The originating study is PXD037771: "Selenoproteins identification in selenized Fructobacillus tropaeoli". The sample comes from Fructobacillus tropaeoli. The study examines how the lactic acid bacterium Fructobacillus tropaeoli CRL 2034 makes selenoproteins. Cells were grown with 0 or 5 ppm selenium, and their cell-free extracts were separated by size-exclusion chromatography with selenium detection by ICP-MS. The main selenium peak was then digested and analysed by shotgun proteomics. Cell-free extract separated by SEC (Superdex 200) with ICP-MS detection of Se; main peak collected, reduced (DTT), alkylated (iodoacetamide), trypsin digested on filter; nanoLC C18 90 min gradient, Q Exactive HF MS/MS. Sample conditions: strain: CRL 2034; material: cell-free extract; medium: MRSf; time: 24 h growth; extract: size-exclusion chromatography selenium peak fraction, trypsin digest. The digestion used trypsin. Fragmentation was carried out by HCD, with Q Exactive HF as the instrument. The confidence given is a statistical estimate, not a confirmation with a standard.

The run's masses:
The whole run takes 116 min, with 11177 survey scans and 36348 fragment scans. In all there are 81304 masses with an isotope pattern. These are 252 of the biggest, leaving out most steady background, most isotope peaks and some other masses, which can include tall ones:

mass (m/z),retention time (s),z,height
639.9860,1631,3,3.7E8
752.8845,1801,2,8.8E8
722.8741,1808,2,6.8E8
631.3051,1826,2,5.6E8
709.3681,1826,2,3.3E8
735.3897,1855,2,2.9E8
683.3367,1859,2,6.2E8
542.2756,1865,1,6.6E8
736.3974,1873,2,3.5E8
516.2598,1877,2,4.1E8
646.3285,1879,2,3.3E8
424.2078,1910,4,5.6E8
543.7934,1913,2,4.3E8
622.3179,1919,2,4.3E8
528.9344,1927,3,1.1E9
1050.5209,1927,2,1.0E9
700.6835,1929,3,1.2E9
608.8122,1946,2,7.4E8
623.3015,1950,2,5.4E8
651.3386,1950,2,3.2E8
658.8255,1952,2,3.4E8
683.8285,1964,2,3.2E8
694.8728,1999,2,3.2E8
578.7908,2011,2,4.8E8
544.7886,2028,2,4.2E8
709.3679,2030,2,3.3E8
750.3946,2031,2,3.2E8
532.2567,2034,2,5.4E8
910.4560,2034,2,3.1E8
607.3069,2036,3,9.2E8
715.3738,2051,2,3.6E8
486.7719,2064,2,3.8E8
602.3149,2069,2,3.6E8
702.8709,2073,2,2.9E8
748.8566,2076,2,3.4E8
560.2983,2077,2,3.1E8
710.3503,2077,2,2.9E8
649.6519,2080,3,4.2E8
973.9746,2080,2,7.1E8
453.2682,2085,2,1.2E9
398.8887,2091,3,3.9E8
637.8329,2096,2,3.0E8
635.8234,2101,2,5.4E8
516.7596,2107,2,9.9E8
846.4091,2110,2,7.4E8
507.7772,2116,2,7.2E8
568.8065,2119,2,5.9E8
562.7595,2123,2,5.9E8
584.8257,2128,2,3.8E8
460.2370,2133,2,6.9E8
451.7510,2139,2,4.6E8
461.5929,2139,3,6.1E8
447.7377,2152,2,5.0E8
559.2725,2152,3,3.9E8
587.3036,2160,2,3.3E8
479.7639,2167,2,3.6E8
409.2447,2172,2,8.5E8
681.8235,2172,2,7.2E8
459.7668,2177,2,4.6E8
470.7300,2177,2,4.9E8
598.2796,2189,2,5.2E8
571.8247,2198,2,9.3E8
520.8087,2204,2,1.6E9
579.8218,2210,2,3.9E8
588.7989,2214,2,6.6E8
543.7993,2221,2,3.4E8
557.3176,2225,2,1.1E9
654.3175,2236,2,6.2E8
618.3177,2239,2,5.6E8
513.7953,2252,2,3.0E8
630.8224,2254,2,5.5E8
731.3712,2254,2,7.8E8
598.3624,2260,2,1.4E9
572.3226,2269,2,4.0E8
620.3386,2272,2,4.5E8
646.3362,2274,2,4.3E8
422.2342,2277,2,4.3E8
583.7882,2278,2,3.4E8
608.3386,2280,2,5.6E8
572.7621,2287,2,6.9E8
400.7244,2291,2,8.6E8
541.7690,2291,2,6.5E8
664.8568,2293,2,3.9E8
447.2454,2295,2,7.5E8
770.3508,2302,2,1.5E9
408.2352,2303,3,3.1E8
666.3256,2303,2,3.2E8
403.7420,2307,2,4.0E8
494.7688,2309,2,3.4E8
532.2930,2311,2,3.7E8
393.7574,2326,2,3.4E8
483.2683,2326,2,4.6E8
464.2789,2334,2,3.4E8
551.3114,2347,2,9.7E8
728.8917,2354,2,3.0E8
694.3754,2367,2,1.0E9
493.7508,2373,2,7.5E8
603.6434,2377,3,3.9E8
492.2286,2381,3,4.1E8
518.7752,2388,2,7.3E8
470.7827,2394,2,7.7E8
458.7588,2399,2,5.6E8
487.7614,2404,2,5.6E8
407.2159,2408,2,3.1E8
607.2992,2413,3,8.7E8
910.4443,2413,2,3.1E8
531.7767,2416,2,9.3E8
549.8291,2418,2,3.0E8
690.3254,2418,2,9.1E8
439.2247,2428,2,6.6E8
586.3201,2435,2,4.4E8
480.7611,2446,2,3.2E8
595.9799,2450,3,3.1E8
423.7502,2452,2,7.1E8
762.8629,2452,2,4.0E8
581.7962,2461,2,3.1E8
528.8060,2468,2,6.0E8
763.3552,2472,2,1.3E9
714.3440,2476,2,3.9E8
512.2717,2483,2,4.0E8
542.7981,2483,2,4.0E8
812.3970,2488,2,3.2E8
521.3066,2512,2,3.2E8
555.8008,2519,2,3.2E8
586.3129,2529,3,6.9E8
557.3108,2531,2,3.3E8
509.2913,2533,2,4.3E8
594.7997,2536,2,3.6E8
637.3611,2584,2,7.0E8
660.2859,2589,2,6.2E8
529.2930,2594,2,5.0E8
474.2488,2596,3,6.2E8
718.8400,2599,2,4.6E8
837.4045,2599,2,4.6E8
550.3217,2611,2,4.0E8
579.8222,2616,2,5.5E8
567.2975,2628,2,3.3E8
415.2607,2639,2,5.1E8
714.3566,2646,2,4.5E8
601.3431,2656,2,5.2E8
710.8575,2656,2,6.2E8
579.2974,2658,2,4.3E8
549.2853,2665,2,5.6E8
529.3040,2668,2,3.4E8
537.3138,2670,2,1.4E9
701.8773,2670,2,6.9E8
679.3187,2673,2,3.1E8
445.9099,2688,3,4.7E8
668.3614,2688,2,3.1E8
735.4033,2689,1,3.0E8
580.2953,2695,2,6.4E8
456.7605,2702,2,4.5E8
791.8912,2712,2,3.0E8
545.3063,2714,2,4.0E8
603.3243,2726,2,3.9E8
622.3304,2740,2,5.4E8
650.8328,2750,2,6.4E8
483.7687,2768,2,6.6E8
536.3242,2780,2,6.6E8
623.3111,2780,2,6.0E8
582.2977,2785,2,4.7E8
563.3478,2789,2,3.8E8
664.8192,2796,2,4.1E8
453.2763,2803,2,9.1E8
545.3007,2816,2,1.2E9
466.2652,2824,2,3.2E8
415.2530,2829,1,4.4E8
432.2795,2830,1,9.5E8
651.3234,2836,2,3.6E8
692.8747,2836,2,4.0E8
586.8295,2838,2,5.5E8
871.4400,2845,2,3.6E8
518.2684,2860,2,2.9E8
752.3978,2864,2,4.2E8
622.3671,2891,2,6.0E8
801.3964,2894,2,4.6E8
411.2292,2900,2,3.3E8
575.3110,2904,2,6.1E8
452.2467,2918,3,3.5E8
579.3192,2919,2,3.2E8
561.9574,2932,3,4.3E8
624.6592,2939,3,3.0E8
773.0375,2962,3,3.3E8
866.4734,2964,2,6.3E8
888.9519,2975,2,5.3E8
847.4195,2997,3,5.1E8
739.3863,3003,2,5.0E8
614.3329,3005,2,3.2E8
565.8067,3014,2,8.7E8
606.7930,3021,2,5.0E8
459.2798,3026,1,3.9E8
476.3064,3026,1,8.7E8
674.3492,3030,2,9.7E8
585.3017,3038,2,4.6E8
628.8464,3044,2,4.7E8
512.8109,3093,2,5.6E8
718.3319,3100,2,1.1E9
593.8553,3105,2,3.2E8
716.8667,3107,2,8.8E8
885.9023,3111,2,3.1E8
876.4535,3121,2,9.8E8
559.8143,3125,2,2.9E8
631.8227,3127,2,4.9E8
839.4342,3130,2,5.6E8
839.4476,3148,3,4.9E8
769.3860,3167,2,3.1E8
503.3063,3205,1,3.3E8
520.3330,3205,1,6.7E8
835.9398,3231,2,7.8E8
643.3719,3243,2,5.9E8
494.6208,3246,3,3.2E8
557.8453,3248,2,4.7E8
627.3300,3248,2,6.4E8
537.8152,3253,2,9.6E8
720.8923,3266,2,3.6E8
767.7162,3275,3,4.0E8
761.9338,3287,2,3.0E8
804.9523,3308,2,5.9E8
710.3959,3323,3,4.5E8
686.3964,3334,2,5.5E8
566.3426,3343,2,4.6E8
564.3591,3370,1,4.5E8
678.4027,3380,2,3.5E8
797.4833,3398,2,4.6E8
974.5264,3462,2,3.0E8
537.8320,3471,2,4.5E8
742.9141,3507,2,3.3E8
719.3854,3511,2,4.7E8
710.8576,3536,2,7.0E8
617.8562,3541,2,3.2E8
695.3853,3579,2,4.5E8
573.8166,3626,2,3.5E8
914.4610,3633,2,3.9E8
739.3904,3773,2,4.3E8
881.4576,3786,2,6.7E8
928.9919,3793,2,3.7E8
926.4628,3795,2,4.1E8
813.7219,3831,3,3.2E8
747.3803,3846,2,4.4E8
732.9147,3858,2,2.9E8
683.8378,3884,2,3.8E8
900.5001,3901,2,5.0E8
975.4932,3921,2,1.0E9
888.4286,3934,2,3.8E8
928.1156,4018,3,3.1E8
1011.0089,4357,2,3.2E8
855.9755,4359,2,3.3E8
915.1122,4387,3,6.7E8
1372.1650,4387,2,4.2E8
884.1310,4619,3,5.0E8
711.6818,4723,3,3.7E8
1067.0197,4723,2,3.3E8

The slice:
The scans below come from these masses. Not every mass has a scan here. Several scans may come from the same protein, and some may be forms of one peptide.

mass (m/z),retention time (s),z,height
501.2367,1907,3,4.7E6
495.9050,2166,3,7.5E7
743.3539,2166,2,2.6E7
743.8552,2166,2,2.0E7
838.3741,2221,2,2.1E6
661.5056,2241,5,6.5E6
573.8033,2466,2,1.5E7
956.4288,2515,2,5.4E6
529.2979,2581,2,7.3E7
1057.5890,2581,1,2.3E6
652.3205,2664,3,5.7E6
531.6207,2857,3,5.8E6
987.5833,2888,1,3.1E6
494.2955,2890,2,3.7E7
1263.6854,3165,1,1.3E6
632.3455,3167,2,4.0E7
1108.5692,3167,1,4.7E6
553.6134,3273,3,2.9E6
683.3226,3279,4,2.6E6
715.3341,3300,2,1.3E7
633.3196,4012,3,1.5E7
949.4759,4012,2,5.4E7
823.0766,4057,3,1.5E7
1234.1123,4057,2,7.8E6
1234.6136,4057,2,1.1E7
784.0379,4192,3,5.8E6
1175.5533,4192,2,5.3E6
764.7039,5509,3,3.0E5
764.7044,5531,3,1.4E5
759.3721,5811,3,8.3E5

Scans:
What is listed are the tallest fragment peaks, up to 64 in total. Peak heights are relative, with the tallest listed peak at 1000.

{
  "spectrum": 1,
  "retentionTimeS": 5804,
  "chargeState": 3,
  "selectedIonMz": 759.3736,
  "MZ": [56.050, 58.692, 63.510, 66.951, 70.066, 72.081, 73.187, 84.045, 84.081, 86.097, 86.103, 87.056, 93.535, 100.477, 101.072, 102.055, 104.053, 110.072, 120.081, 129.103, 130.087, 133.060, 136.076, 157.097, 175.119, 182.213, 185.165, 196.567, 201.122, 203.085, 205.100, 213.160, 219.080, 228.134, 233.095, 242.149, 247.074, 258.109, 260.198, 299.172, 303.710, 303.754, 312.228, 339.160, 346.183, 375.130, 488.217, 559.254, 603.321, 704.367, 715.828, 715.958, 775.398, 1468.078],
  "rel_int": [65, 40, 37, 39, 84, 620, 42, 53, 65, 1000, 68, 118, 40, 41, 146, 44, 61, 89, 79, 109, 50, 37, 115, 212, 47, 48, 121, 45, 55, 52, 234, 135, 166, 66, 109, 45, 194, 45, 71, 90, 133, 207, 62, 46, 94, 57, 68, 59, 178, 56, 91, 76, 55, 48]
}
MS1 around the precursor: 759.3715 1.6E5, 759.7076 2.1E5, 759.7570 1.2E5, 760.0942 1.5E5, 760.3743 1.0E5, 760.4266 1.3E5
Assigned peaks: 175.119 [y1 +R], 346.183 [y3 +GN], 603.321 [y6 +GSL], 704.367 [y7 +T], 775.398 [y8 +A], 247.074 [b2 +DM], 375.130 [b4 +AG], 488.217 [b5 +L], 559.254 [b6 +A], 219.080 [a2], 185.165 [int VI-CO], 201.122 [int SL], 203.085 [int MA], 213.160 [int VI], 228.134 [int IN], 242.149 [int AGL], 258.109 [int ADA], 299.172 [int INA], 72.081 [V immonium], 84.045 [E-H2O immonium], 86.097 [L/I immonium], 87.056 [N immonium], 102.055 [E immonium], 104.053 [M immonium]
Peptide: DMAGLAMEVINAVADATGSLGNR [probable]
Source protein: Magnesium transporter, CorA family (FTRO_0070150, A0A3F3H260)

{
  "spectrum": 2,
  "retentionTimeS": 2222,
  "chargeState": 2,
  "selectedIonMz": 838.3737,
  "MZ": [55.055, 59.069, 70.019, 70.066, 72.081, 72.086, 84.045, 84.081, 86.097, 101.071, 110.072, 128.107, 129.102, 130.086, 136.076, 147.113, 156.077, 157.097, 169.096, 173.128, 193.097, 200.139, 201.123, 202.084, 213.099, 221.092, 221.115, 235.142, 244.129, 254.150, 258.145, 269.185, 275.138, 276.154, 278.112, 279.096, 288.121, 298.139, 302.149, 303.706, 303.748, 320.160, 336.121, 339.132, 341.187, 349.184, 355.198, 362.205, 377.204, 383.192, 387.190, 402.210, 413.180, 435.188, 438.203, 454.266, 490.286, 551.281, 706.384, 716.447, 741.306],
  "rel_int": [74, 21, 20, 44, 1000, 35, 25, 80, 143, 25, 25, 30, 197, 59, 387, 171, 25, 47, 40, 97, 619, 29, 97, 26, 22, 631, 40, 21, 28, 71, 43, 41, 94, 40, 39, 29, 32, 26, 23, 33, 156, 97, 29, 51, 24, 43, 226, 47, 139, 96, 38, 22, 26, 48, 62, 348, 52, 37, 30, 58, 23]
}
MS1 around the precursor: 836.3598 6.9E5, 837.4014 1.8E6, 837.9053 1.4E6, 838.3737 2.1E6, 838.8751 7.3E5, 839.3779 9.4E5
Assigned peaks: nothing assigned
Peptide: unidentified

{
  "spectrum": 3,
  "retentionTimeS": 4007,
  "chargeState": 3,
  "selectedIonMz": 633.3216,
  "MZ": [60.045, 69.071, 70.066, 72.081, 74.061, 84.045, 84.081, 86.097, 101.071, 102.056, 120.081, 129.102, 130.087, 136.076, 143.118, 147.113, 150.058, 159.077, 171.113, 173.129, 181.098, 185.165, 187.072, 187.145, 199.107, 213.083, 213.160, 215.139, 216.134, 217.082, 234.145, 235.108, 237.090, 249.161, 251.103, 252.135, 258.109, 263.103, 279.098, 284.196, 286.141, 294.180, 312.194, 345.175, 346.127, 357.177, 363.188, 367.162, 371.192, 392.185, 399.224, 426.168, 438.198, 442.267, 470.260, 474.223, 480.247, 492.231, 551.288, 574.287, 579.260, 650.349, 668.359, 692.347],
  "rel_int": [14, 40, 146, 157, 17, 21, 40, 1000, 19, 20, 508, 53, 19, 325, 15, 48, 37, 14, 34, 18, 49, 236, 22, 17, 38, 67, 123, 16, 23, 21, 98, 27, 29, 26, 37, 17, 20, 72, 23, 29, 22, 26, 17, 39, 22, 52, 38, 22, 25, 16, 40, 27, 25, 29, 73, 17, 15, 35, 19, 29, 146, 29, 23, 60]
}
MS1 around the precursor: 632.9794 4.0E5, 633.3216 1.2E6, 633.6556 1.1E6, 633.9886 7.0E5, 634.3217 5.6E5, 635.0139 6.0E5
Assigned peaks: 147.113 [y1 +K], 74.061 [y1(2+)], 234.145 [y2 +S], 363.188 [y3 +E], 492.231 [y4 +E], 579.260 [y5 +S], 692.347 [y6 +L], 213.160 [b2 +IV], 284.196 [b3 +A], 399.224 [b4 +D], 470.260 [b5 +A], 668.359 [b7 +PT], 129.102 [y1-H2O], 130.087 [y1-NH3], 216.134 [y2-H2O], 345.175 [y3-H2O], 474.223 [y4-H2O], 650.349 [b7-H2O], 185.165 [a2], 442.267 [a5], 143.118 [int VA-CO], 159.077 [int AD-CO], 171.113 [int VA], 181.098 [int PT-H2O], 187.072 [int AD], 187.145 [int TI-CO], 199.107 [int PT], 215.139 [int TI], 217.082 [int SE], 235.108 [int FD-CO], 251.103 [int DY-CO], 258.109 [int ADA], 263.103 [int FD], 279.098 [int DY], 286.141 [int VAD], 294.180 [int PTI-H2O], 312.194 [int PTI], 346.127 [int SEE], 357.177 [int VADA], 426.168 [int FDY], 574.287 [int PTIFD], 60.045 [S immonium], 70.066 [P immonium], 72.081 [V immonium], 84.045 [E-H2O immonium], 84.081 [K-NH3 immonium], 86.097 [L/I immonium], 102.056 [E immonium], 120.081 [F immonium], 136.076 [Y immonium]
Peptide: IVADAPTIFDYLSEESK [secure]
Source protein: Histidine--tRNA ligase (hisS, A0ABN9YIN2)

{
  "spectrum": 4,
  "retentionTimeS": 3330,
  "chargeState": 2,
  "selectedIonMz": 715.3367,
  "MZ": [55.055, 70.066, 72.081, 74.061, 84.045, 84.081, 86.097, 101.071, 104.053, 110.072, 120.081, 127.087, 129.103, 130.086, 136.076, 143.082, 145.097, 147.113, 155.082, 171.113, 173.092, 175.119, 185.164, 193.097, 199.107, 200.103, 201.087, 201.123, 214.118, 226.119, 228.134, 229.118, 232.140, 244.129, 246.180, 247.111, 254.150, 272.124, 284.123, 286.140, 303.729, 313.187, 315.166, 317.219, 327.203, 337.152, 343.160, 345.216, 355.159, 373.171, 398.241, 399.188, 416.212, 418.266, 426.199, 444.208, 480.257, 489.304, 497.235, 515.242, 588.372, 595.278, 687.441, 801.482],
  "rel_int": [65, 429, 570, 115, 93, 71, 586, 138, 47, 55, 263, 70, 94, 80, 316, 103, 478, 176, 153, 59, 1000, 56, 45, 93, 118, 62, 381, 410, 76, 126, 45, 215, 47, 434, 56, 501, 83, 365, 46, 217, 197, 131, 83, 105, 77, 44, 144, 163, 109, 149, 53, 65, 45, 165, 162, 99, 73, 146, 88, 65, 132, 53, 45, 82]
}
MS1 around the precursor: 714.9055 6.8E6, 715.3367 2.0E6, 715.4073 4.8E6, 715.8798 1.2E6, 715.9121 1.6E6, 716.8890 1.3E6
Assigned peaks: 175.119 [y1 +R], 232.140 [y2 +G], 480.257 [y4 +FT], 595.278 [y5 +D], 229.118 [b2 +DL], 286.140 [b3 +G], 201.123 [a2], 74.061 [T immonium], 86.097 [L/I immonium], 120.081 [F immonium], 136.076 [Y immonium]
Peptide: DLGYSADLDFTGR [probable]
Source protein: Histidine--tRNA ligase (hisS, A0ABN9YIN2)

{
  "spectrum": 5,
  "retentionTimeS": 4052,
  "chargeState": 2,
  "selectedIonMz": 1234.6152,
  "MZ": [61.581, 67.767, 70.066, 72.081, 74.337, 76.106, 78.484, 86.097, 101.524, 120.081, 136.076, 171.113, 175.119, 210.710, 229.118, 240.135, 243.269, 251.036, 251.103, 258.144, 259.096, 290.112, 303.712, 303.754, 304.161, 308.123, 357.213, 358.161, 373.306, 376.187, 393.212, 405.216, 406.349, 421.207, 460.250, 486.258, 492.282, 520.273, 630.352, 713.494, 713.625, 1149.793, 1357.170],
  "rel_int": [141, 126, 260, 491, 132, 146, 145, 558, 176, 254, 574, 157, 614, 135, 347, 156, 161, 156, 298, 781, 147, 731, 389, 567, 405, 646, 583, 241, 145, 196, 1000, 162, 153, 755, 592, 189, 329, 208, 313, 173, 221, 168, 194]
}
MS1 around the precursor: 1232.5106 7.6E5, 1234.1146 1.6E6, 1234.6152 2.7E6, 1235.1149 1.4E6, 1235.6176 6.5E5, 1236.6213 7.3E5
Assigned peaks: 175.119 [y1 +R], 304.161 [y2 +E], 460.250 [y4 +GV], 630.352 [y6 +GL], 251.103 [b2 +YS], 308.123 [b3 +G], 421.207 [b4 +L], 520.273 [b5 +V], 290.112 [b3-H2O], 393.212 [a4], 492.282 [a5], 171.113 [int GL], 229.118 [int VE], 240.135 [int SGL-H2O], 258.144 [int SGL], 357.213 [int SGLV], 358.161 [int VEE], 70.066 [P immonium], 72.081 [V immonium], 86.097 [L/I immonium], 120.081 [F immonium], 136.076 [Y immonium]
Peptide: YSGLVEEFGGPETPGIGFGLGVER selected as M+1 [probable]
Source protein: Histidine--tRNA ligase (hisS, A0ABN9YIN2)

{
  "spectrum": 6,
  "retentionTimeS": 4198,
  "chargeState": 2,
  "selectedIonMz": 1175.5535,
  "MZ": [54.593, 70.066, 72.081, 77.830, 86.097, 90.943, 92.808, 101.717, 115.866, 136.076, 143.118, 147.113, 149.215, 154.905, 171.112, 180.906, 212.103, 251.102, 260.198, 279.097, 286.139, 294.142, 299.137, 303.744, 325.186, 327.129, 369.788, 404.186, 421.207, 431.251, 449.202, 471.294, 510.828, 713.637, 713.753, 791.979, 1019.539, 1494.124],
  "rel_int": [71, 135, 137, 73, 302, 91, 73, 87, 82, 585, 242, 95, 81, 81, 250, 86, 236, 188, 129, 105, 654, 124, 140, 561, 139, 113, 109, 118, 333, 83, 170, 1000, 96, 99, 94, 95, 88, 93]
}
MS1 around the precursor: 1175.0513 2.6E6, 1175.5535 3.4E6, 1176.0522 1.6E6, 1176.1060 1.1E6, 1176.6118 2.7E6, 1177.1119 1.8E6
Assigned peaks: 147.113 [y1 +K], 260.198 [y2 +L], 471.294 [y4 +PN], 171.112 [b2 +GL], 286.139 [b3 +D], 449.202 [b4 +Y], 143.118 [a2], 421.207 [a4], 212.103 [int PN], 251.102 [int DY-CO], 279.097 [int DY], 325.186 [int PNL], 327.129 [int DPN], 70.066 [P immonium], 72.081 [V immonium], 86.097 [L/I immonium], 136.076 [Y immonium]
Peptide: GLDYYNDTIFEVMTTDPNLK selected as M+1 [probable]
Source protein: Histidine--tRNA ligase (hisS, A0ABN9YIN2)

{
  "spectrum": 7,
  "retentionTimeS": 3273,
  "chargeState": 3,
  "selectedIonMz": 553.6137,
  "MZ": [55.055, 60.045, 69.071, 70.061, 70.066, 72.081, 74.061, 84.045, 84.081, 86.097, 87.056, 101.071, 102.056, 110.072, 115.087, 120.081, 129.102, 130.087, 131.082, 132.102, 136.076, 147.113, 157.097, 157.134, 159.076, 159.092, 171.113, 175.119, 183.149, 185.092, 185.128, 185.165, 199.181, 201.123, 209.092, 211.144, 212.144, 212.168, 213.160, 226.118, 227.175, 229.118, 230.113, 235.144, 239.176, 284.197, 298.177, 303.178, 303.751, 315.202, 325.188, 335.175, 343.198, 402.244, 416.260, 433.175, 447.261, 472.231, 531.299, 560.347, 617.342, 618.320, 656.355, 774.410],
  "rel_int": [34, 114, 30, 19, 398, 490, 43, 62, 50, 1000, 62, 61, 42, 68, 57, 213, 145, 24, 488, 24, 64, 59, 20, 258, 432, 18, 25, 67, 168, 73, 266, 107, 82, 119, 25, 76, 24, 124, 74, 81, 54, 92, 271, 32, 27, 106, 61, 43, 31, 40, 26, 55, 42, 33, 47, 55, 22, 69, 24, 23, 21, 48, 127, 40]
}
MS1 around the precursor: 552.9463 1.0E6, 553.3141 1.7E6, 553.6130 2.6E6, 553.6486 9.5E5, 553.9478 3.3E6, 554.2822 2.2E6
Assigned peaks: nothing assigned
Peptide: no peptide assigned
Several fragments fit a peptide of similar m/z: IAVLYPQVGVSDIQR, 3+, precursor 553.32. Ions: 175.119 [y1], 185.128 [b2], 284.197 [b3], 303.178 [y2], 416.260 [y3], 560.347 [b5], 618.320 [y5], 774.410 [y7]

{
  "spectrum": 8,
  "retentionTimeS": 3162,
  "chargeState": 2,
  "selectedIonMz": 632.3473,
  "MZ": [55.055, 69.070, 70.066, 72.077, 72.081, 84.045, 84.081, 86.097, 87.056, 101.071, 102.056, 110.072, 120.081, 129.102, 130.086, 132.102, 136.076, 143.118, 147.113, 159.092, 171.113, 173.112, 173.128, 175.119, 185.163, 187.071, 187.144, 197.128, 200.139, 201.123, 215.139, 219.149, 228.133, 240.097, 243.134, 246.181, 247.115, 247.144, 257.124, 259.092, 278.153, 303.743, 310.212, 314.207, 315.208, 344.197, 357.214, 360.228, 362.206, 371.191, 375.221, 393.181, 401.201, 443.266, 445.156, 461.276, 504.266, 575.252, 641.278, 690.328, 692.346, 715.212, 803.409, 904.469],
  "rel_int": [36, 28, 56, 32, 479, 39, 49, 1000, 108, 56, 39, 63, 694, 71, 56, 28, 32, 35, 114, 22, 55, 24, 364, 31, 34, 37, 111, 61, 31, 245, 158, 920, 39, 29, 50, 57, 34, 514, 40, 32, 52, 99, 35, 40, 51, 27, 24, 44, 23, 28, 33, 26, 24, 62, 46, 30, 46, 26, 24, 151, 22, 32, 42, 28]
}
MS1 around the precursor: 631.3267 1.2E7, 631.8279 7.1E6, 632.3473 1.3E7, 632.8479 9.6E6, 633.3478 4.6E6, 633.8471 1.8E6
Assigned peaks: 147.113 [y1 +K], 246.181 [y2 +V], 375.221 [y3 +E], 504.266 [y4 +E], 690.328 [y6 +GE], 803.409 [y7 +L], 904.469 [y8 +T], 247.144 [b2 +FV], 360.228 [b3 +I], 461.276 [b4 +T], 129.102 [y1-H2O], 130.086 [y1-NH3], 357.214 [y3-H2O], 443.266 [b4-H2O], 219.149 [a2], 143.118 [int LG-CO], 171.113 [int LG], 187.071 [int GE], 187.144 [int IT-CO], 197.128 [int IT-H2O], 215.139 [int IT], 259.092 [int EE], 314.207 [int VIT], 401.201 [int TLGE], 445.156 [int GEEE], 72.081 [V immonium], 84.045 [E-H2O immonium], 84.081 [K-NH3 immonium], 86.097 [L/I immonium], 102.056 [E immonium], 120.081 [F immonium]
Peptide: FVITLGEEEVK [secure]
Source protein: Histidine--tRNA ligase (hisS, A0ABN9YIN2)

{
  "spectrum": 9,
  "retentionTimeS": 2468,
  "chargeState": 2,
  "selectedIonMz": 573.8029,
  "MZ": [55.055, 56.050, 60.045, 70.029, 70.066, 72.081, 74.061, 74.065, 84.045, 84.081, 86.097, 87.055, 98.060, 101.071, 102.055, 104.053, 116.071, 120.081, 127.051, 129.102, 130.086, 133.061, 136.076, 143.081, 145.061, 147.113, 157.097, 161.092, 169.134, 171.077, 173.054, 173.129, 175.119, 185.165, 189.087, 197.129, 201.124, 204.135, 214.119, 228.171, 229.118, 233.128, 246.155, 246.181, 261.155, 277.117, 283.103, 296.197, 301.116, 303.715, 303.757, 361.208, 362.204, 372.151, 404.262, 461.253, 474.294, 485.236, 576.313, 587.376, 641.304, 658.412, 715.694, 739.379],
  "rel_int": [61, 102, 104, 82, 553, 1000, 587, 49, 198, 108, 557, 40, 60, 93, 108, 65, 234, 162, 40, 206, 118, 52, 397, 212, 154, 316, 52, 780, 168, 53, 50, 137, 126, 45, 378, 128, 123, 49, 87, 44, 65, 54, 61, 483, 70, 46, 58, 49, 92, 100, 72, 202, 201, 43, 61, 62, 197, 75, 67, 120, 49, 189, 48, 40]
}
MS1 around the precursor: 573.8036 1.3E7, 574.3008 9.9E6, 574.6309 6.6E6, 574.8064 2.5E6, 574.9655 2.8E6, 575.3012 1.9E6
Assigned peaks: nothing assigned
Peptide: not identified

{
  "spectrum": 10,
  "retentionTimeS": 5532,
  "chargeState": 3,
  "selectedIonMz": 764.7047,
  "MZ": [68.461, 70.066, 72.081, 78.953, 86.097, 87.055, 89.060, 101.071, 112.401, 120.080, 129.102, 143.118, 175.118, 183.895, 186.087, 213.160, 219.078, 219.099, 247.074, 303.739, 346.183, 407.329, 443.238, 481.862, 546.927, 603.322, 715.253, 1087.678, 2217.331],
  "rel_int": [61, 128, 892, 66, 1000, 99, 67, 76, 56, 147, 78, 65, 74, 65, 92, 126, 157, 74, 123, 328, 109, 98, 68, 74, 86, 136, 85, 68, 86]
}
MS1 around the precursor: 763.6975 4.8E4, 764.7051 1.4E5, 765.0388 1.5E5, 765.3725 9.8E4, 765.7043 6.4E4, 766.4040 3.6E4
Relative to scan 1, the neutral mass is about 15.99 Da heavier. Recurring here: that scan's b2, y1, y3 and y6.
Assigned peaks: 175.118 [y1 +R], 346.183 [y3 +GN], 603.322 [y6 +GSL], 247.074 [b2 +DM], 219.078 [a2], 186.087 [int NA], 213.160 [int VI], 72.081 [V immonium], 86.097 [L/I immonium], 87.055 [N immonium]
Peptide: DMAGLAM[Oxidation]EVINAVADATGSLGNR [uncertain]
Source protein: Magnesium transporter, CorA family (FTRO_0070150, A0A3F3H260), if the peptide is right

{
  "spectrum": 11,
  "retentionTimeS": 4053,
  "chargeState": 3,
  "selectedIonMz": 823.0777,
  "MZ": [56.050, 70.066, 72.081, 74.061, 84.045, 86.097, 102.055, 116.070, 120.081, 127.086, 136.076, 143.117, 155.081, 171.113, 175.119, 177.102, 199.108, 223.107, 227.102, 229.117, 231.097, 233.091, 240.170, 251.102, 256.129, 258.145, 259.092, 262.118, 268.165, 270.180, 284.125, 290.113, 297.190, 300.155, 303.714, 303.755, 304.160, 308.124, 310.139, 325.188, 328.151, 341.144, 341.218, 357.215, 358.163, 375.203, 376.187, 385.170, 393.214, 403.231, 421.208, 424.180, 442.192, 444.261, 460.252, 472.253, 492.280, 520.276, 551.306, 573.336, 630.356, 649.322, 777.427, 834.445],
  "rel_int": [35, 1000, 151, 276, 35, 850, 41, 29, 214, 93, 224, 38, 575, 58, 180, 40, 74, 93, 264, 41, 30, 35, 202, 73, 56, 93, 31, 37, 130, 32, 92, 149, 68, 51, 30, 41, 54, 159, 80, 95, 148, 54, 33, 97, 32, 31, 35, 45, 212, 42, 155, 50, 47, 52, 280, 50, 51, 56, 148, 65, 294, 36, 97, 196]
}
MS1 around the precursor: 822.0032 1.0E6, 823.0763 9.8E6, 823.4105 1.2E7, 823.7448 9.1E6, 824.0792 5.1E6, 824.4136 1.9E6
Assigned peaks: 175.119 [y1 +R], 304.160 [y2 +E], 403.231 [y3 +V], 460.252 [y4 +G], 573.336 [y5 +L], 630.356 [y6 +G], 777.427 [y7 +F], 834.445 [y8 +G], 551.306 [y11(2+) +PGI], 251.102 [b2 +YS], 308.124 [b3 +G], 421.208 [b4 +L], 520.276 [b5 +V], 649.322 [b6 +E], 233.091 [b2-H2O], 290.113 [b3-H2O], 223.107 [a2], 393.214 [a4], 492.280 [a5], 127.086 [int GP-CO], 143.117 [int GL-CO], 155.081 [int GP], 171.113 [int GL], 199.108 [int TP], 227.102 [int PE], 229.117 [int VE], 231.097 [int ET], 256.129 [int TPG], 258.145 [int SGL], 259.092 [int EE], 262.118 [int FGG], 268.165 [int PGI], 270.180 [int GLV], 284.125 [int GPE], 310.139 [int PET-H2O], 325.188 [int PGIG], 328.151 [int PET], 341.144 [int GGPE], 357.215 [int SGLV], 358.163 [int VEE], 375.203 [int GIGF], 385.170 [int GPET], 472.253 [int PGIGF], 70.066 [P immonium], 72.081 [V immonium], 74.061 [T immonium], 84.045 [E-H2O immonium], 86.097 [L/I immonium], 102.055 [E immonium], 120.081 [F immonium], 136.076 [Y immonium]
Peptide: YSGLVEEFGGPETPGIGFGLGVER [secure]
Source protein: Histidine--tRNA ligase (hisS, A0ABN9YIN2)

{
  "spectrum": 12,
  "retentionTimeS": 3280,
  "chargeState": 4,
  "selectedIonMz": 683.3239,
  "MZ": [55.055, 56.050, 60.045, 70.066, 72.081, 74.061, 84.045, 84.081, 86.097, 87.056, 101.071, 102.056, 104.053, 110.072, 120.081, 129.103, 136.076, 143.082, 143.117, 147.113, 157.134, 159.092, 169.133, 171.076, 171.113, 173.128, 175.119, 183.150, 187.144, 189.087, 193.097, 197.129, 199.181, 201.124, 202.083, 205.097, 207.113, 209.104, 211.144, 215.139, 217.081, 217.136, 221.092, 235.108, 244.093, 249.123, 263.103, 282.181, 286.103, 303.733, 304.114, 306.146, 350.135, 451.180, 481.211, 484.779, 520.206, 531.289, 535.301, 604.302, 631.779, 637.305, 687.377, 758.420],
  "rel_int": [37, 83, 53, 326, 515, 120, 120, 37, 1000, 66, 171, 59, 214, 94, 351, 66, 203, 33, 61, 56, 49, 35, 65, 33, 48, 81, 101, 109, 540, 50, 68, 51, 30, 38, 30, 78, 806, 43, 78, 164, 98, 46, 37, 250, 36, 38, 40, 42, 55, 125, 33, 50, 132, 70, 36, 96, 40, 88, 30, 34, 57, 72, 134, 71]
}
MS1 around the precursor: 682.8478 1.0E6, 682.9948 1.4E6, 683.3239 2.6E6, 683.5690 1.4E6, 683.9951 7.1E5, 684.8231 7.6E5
Assigned peaks: nothing assigned
Peptide: none found

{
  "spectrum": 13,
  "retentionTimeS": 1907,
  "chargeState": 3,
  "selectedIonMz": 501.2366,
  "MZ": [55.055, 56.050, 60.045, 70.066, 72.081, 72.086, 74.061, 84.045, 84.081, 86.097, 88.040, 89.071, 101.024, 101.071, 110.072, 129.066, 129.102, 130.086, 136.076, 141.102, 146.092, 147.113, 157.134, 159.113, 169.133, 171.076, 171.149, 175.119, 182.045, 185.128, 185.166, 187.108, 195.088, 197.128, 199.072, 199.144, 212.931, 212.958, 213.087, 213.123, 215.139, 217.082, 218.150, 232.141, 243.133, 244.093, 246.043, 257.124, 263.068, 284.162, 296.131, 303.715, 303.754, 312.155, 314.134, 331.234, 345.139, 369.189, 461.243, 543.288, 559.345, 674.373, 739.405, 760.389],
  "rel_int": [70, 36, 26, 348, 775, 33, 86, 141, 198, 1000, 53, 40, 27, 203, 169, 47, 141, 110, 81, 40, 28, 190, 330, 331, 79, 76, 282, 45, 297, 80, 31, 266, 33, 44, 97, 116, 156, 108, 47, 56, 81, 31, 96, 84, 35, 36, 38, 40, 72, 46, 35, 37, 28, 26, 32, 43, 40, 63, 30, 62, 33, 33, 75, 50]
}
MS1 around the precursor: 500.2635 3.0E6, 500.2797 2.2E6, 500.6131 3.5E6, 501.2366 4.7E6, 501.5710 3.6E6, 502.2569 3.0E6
Assigned peaks: 147.113 [y1 +K], 74.061 [y1(2+)], 218.150 [y2 +A], 331.234 [y3 +L], 559.345 [y5 +LD], 674.373 [y6 +D], 263.068 [b2 +DM[Oxidation]], 129.102 [y1-H2O], 130.086 [y1-NH3], 199.072 [b2-CH4SO], 88.040 [a1], 84.045 [Q-NH3 immonium], 84.081 [K-NH3 immonium], 86.097 [L/I immonium], 101.071 [Q immonium], 110.072 [H immonium]
Peptide: DM[Oxidation]ATGHQADLDLAK [probable]
Source protein: Histidine--tRNA ligase (hisS, A0ABN9YIN2)

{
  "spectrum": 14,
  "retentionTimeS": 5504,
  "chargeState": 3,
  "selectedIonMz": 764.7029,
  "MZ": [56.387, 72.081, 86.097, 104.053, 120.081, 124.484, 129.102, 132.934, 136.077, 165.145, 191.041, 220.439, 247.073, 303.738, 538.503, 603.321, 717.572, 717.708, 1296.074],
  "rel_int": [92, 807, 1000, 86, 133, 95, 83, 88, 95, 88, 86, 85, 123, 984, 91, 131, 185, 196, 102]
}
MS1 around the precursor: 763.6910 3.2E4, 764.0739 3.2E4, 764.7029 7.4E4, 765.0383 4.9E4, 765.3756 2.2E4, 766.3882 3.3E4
Assigned peaks: 603.321 [y6], 247.073 [b2 +DM], 72.081 [V immonium], 86.097 [L/I immonium], 104.053 [M immonium]
Peptide: DMAGLAM[Oxidation]EVINAVADATGSLGNR [uncertain]
Source protein: Magnesium transporter, CorA family (FTRO_0070150, A0A3F3H260), if the peptide is right

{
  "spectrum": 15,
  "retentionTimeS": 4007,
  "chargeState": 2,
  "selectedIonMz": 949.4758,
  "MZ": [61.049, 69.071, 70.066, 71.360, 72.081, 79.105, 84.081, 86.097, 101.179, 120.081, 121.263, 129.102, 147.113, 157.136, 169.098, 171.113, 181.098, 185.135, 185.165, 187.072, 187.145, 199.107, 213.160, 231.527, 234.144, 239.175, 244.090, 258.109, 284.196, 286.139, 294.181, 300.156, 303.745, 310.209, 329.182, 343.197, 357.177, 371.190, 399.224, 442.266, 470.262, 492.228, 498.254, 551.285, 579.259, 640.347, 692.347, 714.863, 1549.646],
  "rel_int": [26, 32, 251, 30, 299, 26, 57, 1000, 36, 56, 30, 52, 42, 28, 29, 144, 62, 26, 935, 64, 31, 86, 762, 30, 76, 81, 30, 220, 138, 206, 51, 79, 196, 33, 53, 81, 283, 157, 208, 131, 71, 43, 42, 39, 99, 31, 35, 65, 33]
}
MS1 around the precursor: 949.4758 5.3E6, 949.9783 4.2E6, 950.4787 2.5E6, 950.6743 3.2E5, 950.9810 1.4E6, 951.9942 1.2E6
The same neutral mass as scan 3, at another charge and at about the same time. Shared peaks include scan 3's b3, b4, b5, y1, y2, y4, y5 and y6.
Assigned peaks: 147.113 [y1 +K], 234.144 [y2 +S], 492.228 [y4 +EE], 579.259 [y5 +S], 692.347 [y6 +L], 213.160 [b2 +IV], 284.196 [b3 +A], 399.224 [b4 +D], 470.262 [b5 +A], 129.102 [y1-H2O], 185.165 [a2], 442.266 [a5], 169.098 [int AP], 171.113 [int VA], 181.098 [int PT-H2O], 187.072 [int AD], 199.107 [int PT], 258.109 [int ADA], 286.139 [int VAD], 357.177 [int VADA], 70.066 [P immonium], 72.081 [V immonium], 84.081 [K-NH3 immonium], 86.097 [L/I immonium], 120.081 [F immonium]
Peptide: IVADAPTIFDYLSEESK [secure]
Source protein: Histidine--tRNA ligase (hisS, A0ABN9YIN2)

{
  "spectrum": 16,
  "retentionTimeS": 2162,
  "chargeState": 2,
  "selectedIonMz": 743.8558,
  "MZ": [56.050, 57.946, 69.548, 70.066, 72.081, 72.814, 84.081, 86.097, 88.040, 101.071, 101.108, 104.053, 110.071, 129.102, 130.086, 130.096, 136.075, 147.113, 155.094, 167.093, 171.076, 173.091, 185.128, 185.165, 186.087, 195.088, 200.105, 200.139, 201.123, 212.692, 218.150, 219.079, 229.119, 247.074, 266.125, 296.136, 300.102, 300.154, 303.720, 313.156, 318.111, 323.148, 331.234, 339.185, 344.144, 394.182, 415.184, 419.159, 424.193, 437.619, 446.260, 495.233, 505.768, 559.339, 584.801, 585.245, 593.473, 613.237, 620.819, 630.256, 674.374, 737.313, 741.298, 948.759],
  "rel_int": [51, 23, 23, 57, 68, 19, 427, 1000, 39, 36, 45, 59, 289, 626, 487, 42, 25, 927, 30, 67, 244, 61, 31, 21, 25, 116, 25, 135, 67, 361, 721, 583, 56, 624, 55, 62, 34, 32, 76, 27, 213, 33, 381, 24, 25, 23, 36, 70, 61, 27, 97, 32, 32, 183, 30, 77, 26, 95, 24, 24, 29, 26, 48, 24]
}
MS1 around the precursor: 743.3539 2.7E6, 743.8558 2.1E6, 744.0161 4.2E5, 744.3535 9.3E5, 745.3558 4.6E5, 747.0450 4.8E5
Assigned peaks: 147.113 [y1 +K], 218.150 [y2 +A], 331.234 [y3 +L], 446.260 [y4 +D], 559.339 [y5 +L], 674.374 [y6 +D], 505.768 [y9(2+) +HQA], 584.801 [y11(2+) +TG], 247.074 [b2 +DM], 318.111 [b3 +A], 419.159 [b4 +T], 613.237 [b6 +GH], 741.298 [b7 +Q], 129.102 [y1-H2O], 130.086 [y1-NH3], 200.139 [y2-H2O], 201.123 [y2-NH3], 300.102 [b3-H2O], 88.040 [a1], 219.079 [a2], 585.245 [a6], 167.093 [int GH-CO], 173.091 [int AT], 185.128 [int LA], 195.088 [int GH], 200.105 [int QA], 229.119 [int DL], 266.125 [int HQ], 296.136 [int TGH], 300.154 [int ADL], 323.148 [int GHQ], 344.144 [int DLD], 394.182 [int GHQA], 415.184 [int ADLD], 424.193 [int TGHQ], 84.081 [K-NH3 immonium], 86.097 [L/I immonium], 101.071 [Q immonium], 101.108 [K immonium], 104.053 [M immonium], 110.071 [H immonium]
Peptide: DMATGHQADLDLAK selected as M+1 [secure]
Source protein: Histidine--tRNA ligase (hisS, A0ABN9YIN2)

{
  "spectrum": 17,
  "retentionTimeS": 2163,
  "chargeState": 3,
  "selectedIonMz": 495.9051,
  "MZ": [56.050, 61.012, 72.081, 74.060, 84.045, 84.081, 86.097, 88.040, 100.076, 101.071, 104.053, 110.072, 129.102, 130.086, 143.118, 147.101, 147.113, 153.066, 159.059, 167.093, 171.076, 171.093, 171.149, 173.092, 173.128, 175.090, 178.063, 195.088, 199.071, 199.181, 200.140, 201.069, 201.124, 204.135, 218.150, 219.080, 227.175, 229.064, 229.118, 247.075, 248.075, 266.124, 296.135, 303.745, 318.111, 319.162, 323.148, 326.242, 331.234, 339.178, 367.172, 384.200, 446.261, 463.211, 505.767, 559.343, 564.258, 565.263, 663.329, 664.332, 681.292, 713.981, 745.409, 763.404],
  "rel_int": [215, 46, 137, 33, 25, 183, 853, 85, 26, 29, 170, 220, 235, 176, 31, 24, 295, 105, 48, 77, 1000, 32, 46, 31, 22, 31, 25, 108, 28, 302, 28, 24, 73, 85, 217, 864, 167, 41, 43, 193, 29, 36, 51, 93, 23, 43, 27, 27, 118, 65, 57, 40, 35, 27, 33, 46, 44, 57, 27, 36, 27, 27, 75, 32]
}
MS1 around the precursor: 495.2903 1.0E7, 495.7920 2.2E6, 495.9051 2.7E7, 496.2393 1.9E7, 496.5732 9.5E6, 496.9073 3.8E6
Against scan 13, this peptide measures about 15.99 Da lighter. The peaks in common include scan 13's y1, y1(2+), y2, y3 and y5. Moved by the same mass: scan 13's b2 to 247.075.
Assigned peaks: 147.113 [y1 +K], 74.060 [y1(2+)], 218.150 [y2 +A], 331.234 [y3 +L], 446.261 [y4 +D], 559.343 [y5 +L], 745.409 [y7 +AD], 505.767 [y9(2+) +HQ], 247.075 [b2 +DM], 318.111 [b3 +A], 129.102 [y1-H2O], 130.086 [y1-NH3], 200.140 [y2-H2O], 201.124 [y2-NH3], 229.064 [b2-H2O], 88.040 [a1], 219.080 [a2], 167.093 [int GH-CO], 173.092 [int AT], 195.088 [int GH], 229.118 [int DL], 266.124 [int HQ], 296.135 [int TGH], 323.148 [int GHQ], 367.172 [int ATGH], 84.045 [Q-NH3 immonium], 84.081 [K-NH3 immonium], 86.097 [L/I immonium], 101.071 [Q immonium], 104.053 [M immonium], 110.072 [H immonium]
Peptide: DMATGHQADLDLAK [secure]
Source protein: Histidine--tRNA ligase (hisS, A0ABN9YIN2)

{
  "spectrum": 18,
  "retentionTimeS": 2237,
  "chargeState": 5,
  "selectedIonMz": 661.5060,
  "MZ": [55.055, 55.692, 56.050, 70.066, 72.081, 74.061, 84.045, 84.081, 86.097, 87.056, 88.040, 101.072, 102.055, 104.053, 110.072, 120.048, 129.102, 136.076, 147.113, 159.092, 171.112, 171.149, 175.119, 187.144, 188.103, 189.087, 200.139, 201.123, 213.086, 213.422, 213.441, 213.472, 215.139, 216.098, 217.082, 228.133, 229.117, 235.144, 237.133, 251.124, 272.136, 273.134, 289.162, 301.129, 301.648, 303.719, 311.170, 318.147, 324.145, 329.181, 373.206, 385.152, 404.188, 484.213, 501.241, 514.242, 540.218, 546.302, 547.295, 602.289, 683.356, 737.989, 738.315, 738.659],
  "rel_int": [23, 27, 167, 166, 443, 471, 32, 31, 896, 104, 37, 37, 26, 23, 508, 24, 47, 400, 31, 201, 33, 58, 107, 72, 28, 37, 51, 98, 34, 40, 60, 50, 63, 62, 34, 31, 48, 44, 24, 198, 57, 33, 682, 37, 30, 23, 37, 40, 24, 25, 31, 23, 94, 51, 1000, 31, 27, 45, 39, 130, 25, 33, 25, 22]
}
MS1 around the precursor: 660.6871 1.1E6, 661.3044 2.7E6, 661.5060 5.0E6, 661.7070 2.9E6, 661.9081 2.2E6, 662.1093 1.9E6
Assigned peaks: nothing assigned
Peptide: unknown

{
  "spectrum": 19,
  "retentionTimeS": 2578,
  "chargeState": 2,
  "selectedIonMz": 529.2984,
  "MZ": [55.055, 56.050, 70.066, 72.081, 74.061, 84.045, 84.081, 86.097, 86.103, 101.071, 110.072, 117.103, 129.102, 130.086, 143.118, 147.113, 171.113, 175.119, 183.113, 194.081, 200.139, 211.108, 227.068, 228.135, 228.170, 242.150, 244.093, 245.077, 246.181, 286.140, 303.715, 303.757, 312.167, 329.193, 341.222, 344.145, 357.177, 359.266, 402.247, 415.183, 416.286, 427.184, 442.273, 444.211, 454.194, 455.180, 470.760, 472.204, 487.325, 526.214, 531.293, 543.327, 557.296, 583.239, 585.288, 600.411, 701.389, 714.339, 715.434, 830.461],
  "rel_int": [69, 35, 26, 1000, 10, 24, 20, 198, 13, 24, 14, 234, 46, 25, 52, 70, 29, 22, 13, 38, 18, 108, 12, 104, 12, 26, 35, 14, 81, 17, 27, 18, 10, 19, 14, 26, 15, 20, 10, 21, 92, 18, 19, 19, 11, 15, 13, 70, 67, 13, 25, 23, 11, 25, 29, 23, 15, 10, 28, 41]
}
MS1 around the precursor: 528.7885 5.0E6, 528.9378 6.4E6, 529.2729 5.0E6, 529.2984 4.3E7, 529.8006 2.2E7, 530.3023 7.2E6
Assigned peaks: 147.113 [y1 +K], 246.181 [y2 +V], 359.266 [y3 +I], 416.286 [y4 +G], 487.325 [y5 +A], 600.411 [y6 +L], 715.434 [y7 +D], 830.461 [y8 +D], 228.135 [b2 +VQ], 129.102 [y1-H2O], 130.086 [y1-NH3], 228.170 [y2-H2O], 470.760 [y9-H2O(2+)], 211.108 [b2-NH3], 200.139 [a2], 143.118 [int GI-CO], 171.113 [int GI], 242.150 [int LAG], 244.093 [int QD], 344.145 [int DDL], 357.177 [int DLAG], 415.183 [int DDLA], 472.204 [int QDDL], 72.081 [V immonium], 84.045 [Q-NH3 immonium], 84.081 [K-NH3 immonium], 86.097 [L/I immonium], 101.071 [Q immonium]
Peptide: VQDDLAGIVK [secure]
Source protein: Histidine--tRNA ligase (hisS, A0ABN9YIN2)

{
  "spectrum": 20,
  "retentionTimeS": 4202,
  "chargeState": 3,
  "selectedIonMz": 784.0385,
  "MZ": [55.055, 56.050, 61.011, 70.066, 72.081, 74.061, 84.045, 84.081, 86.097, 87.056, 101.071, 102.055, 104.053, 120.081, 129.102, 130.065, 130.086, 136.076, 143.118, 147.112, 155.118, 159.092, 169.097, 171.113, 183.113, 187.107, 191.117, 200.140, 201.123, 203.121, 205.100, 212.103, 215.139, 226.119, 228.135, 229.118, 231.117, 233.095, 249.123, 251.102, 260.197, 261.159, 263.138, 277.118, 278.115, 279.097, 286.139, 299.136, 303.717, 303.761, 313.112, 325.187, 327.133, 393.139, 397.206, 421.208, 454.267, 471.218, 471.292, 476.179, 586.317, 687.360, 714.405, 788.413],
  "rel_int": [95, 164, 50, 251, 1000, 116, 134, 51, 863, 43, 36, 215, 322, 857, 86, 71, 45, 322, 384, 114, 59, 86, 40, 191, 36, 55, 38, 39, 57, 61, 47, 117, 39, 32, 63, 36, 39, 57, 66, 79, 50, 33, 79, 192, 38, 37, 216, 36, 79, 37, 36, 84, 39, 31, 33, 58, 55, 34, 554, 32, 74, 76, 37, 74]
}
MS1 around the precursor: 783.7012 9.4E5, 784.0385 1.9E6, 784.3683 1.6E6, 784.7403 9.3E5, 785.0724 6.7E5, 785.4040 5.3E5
Assigned peaks: 147.112 [y1 +K], 74.061 [y1(2+)], 260.197 [y2 +L], 471.292 [y4 +PN], 586.317 [y5 +D], 687.360 [y6 +T], 788.413 [y7 +T], 171.113 [b2 +GL], 286.139 [b3 +D], 129.102 [y1-H2O], 130.086 [y1-NH3], 454.267 [y4-NH3], 143.118 [a2], 200.140 [int NL-CO], 201.123 [int LD-CO], 203.121 [int VM-CO], 205.100 [int MT-CO], 212.103 [int PN], 215.139 [int TI], 228.135 [int NL], 229.118 [int LD], 231.117 [int VM], 233.095 [int MT], 249.123 [int FE-CO], 251.102 [int DY-CO], 261.159 [int IF], 277.118 [int FE], 278.115 [int YN], 279.097 [int DY], 299.136 [int YY-CO], 325.187 [int PNL], 327.133 [int YY], 393.139 [int YND], 70.066 [P immonium], 72.081 [V immonium], 84.045 [E-H2O immonium], 84.081 [K-NH3 immonium], 86.097 [L/I immonium], 87.056 [N immonium], 102.055 [E immonium], 104.053 [M immonium], 120.081 [F immonium], 136.076 [Y immonium]
Peptide: GLDYYNDTIFEVMTTDPNLK selected as M+1 [probable]
Source protein: Histidine--tRNA ligase (hisS, A0ABN9YIN2)

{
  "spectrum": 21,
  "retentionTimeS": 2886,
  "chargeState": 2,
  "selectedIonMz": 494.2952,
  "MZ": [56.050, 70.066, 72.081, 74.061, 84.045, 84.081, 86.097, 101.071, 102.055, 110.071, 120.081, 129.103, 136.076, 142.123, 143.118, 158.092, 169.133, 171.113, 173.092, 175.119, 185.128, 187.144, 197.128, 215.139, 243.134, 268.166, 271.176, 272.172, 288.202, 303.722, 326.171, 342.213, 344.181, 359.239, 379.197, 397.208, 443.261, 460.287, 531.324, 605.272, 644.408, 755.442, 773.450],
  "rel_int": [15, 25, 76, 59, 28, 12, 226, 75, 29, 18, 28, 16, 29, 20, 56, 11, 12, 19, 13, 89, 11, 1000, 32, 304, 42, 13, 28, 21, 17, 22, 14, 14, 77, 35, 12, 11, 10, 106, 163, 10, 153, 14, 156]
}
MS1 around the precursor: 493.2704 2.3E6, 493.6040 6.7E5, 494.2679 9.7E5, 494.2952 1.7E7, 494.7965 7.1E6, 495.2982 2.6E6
Assigned peaks: 175.119 [y1 +R], 288.202 [y2 +L], 359.239 [y3 +A], 460.287 [y4 +T], 531.324 [y5 +A], 644.408 [y6 +L], 773.450 [y7 +E], 215.139 [b2 +TL], 344.181 [b3 +E], 158.092 [y1-NH3], 271.176 [y2-NH3], 342.213 [y3-NH3], 443.261 [y4-NH3], 755.442 [y7-H2O], 197.128 [b2-H2O], 326.171 [b3-H2O], 74.061 [a1], 187.144 [a2], 173.092 [int AT], 185.128 [int LA], 243.134 [int LE], 84.045 [E-H2O immonium], 86.097 [L/I immonium], 102.055 [E immonium]
Peptide: TLELATALR [secure]
Source protein: Histidine--tRNA ligase (hisS, A0ABN9YIN2)

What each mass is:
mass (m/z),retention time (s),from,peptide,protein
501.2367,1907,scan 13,DM[Oxidation]ATGHQADLDLAK,hisS
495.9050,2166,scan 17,DMATGHQADLDLAK,hisS
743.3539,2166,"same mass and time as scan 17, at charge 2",DMATGHQADLDLAK,hisS
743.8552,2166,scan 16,DMATGHQADLDLAK selected as M+1,hisS
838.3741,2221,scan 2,unknown,-
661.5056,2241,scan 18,unknown,-
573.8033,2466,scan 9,unknown,-
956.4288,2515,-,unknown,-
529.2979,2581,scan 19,VQDDLAGIVK,hisS
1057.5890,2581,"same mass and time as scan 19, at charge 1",VQDDLAGIVK,hisS
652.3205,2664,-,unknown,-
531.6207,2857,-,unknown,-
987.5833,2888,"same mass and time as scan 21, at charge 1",TLELATALR,hisS
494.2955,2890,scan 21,TLELATALR,hisS
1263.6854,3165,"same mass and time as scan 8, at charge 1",FVITLGEEEVK,hisS
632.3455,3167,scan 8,FVITLGEEEVK,hisS
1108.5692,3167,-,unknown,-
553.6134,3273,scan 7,unknown,-
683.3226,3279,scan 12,unknown,-
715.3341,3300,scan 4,DLGYSADLDFTGR,hisS
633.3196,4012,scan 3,IVADAPTIFDYLSEESK,hisS
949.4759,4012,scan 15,IVADAPTIFDYLSEESK,hisS
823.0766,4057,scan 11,YSGLVEEFGGPETPGIGFGLGVER,hisS
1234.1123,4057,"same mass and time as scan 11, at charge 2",YSGLVEEFGGPETPGIGFGLGVER,hisS
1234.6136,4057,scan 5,YSGLVEEFGGPETPGIGFGLGVER selected as M+1,hisS
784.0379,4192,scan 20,GLDYYNDTIFEVMTTDPNLK selected as M+1,hisS
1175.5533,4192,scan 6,GLDYYNDTIFEVMTTDPNLK selected as M+1,hisS
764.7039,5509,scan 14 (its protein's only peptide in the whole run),DMAGLAM[Oxidation]EVINAVADATGSLGNR (uncertain),"Magnesium transporter, CorA family (A0A3F3H260), if the peptide is right (rests on one peptide)"
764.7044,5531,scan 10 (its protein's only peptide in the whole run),DMAGLAM[Oxidation]EVINAVADATGSLGNR (uncertain),"Magnesium transporter, CorA family (A0A3F3H260), if the peptide is right (rests on one peptide)"
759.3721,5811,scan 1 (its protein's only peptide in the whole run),DMAGLAMEVINAVADATGSLGNR,"Magnesium transporter, CorA family (A0A3F3H260) (rests on one peptide)"

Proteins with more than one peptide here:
- Scans 3, 4, 5, 6, 8, 11, 13, 15, 16, 17, 19, 20 and 21: 8 peptides of Histidine--tRNA ligase (hisS, A0ABN9YIN2). These scans cover residues 232-248, 274-293, 304-327, 360-381, 397-407 and 415-438 of its 445 residues.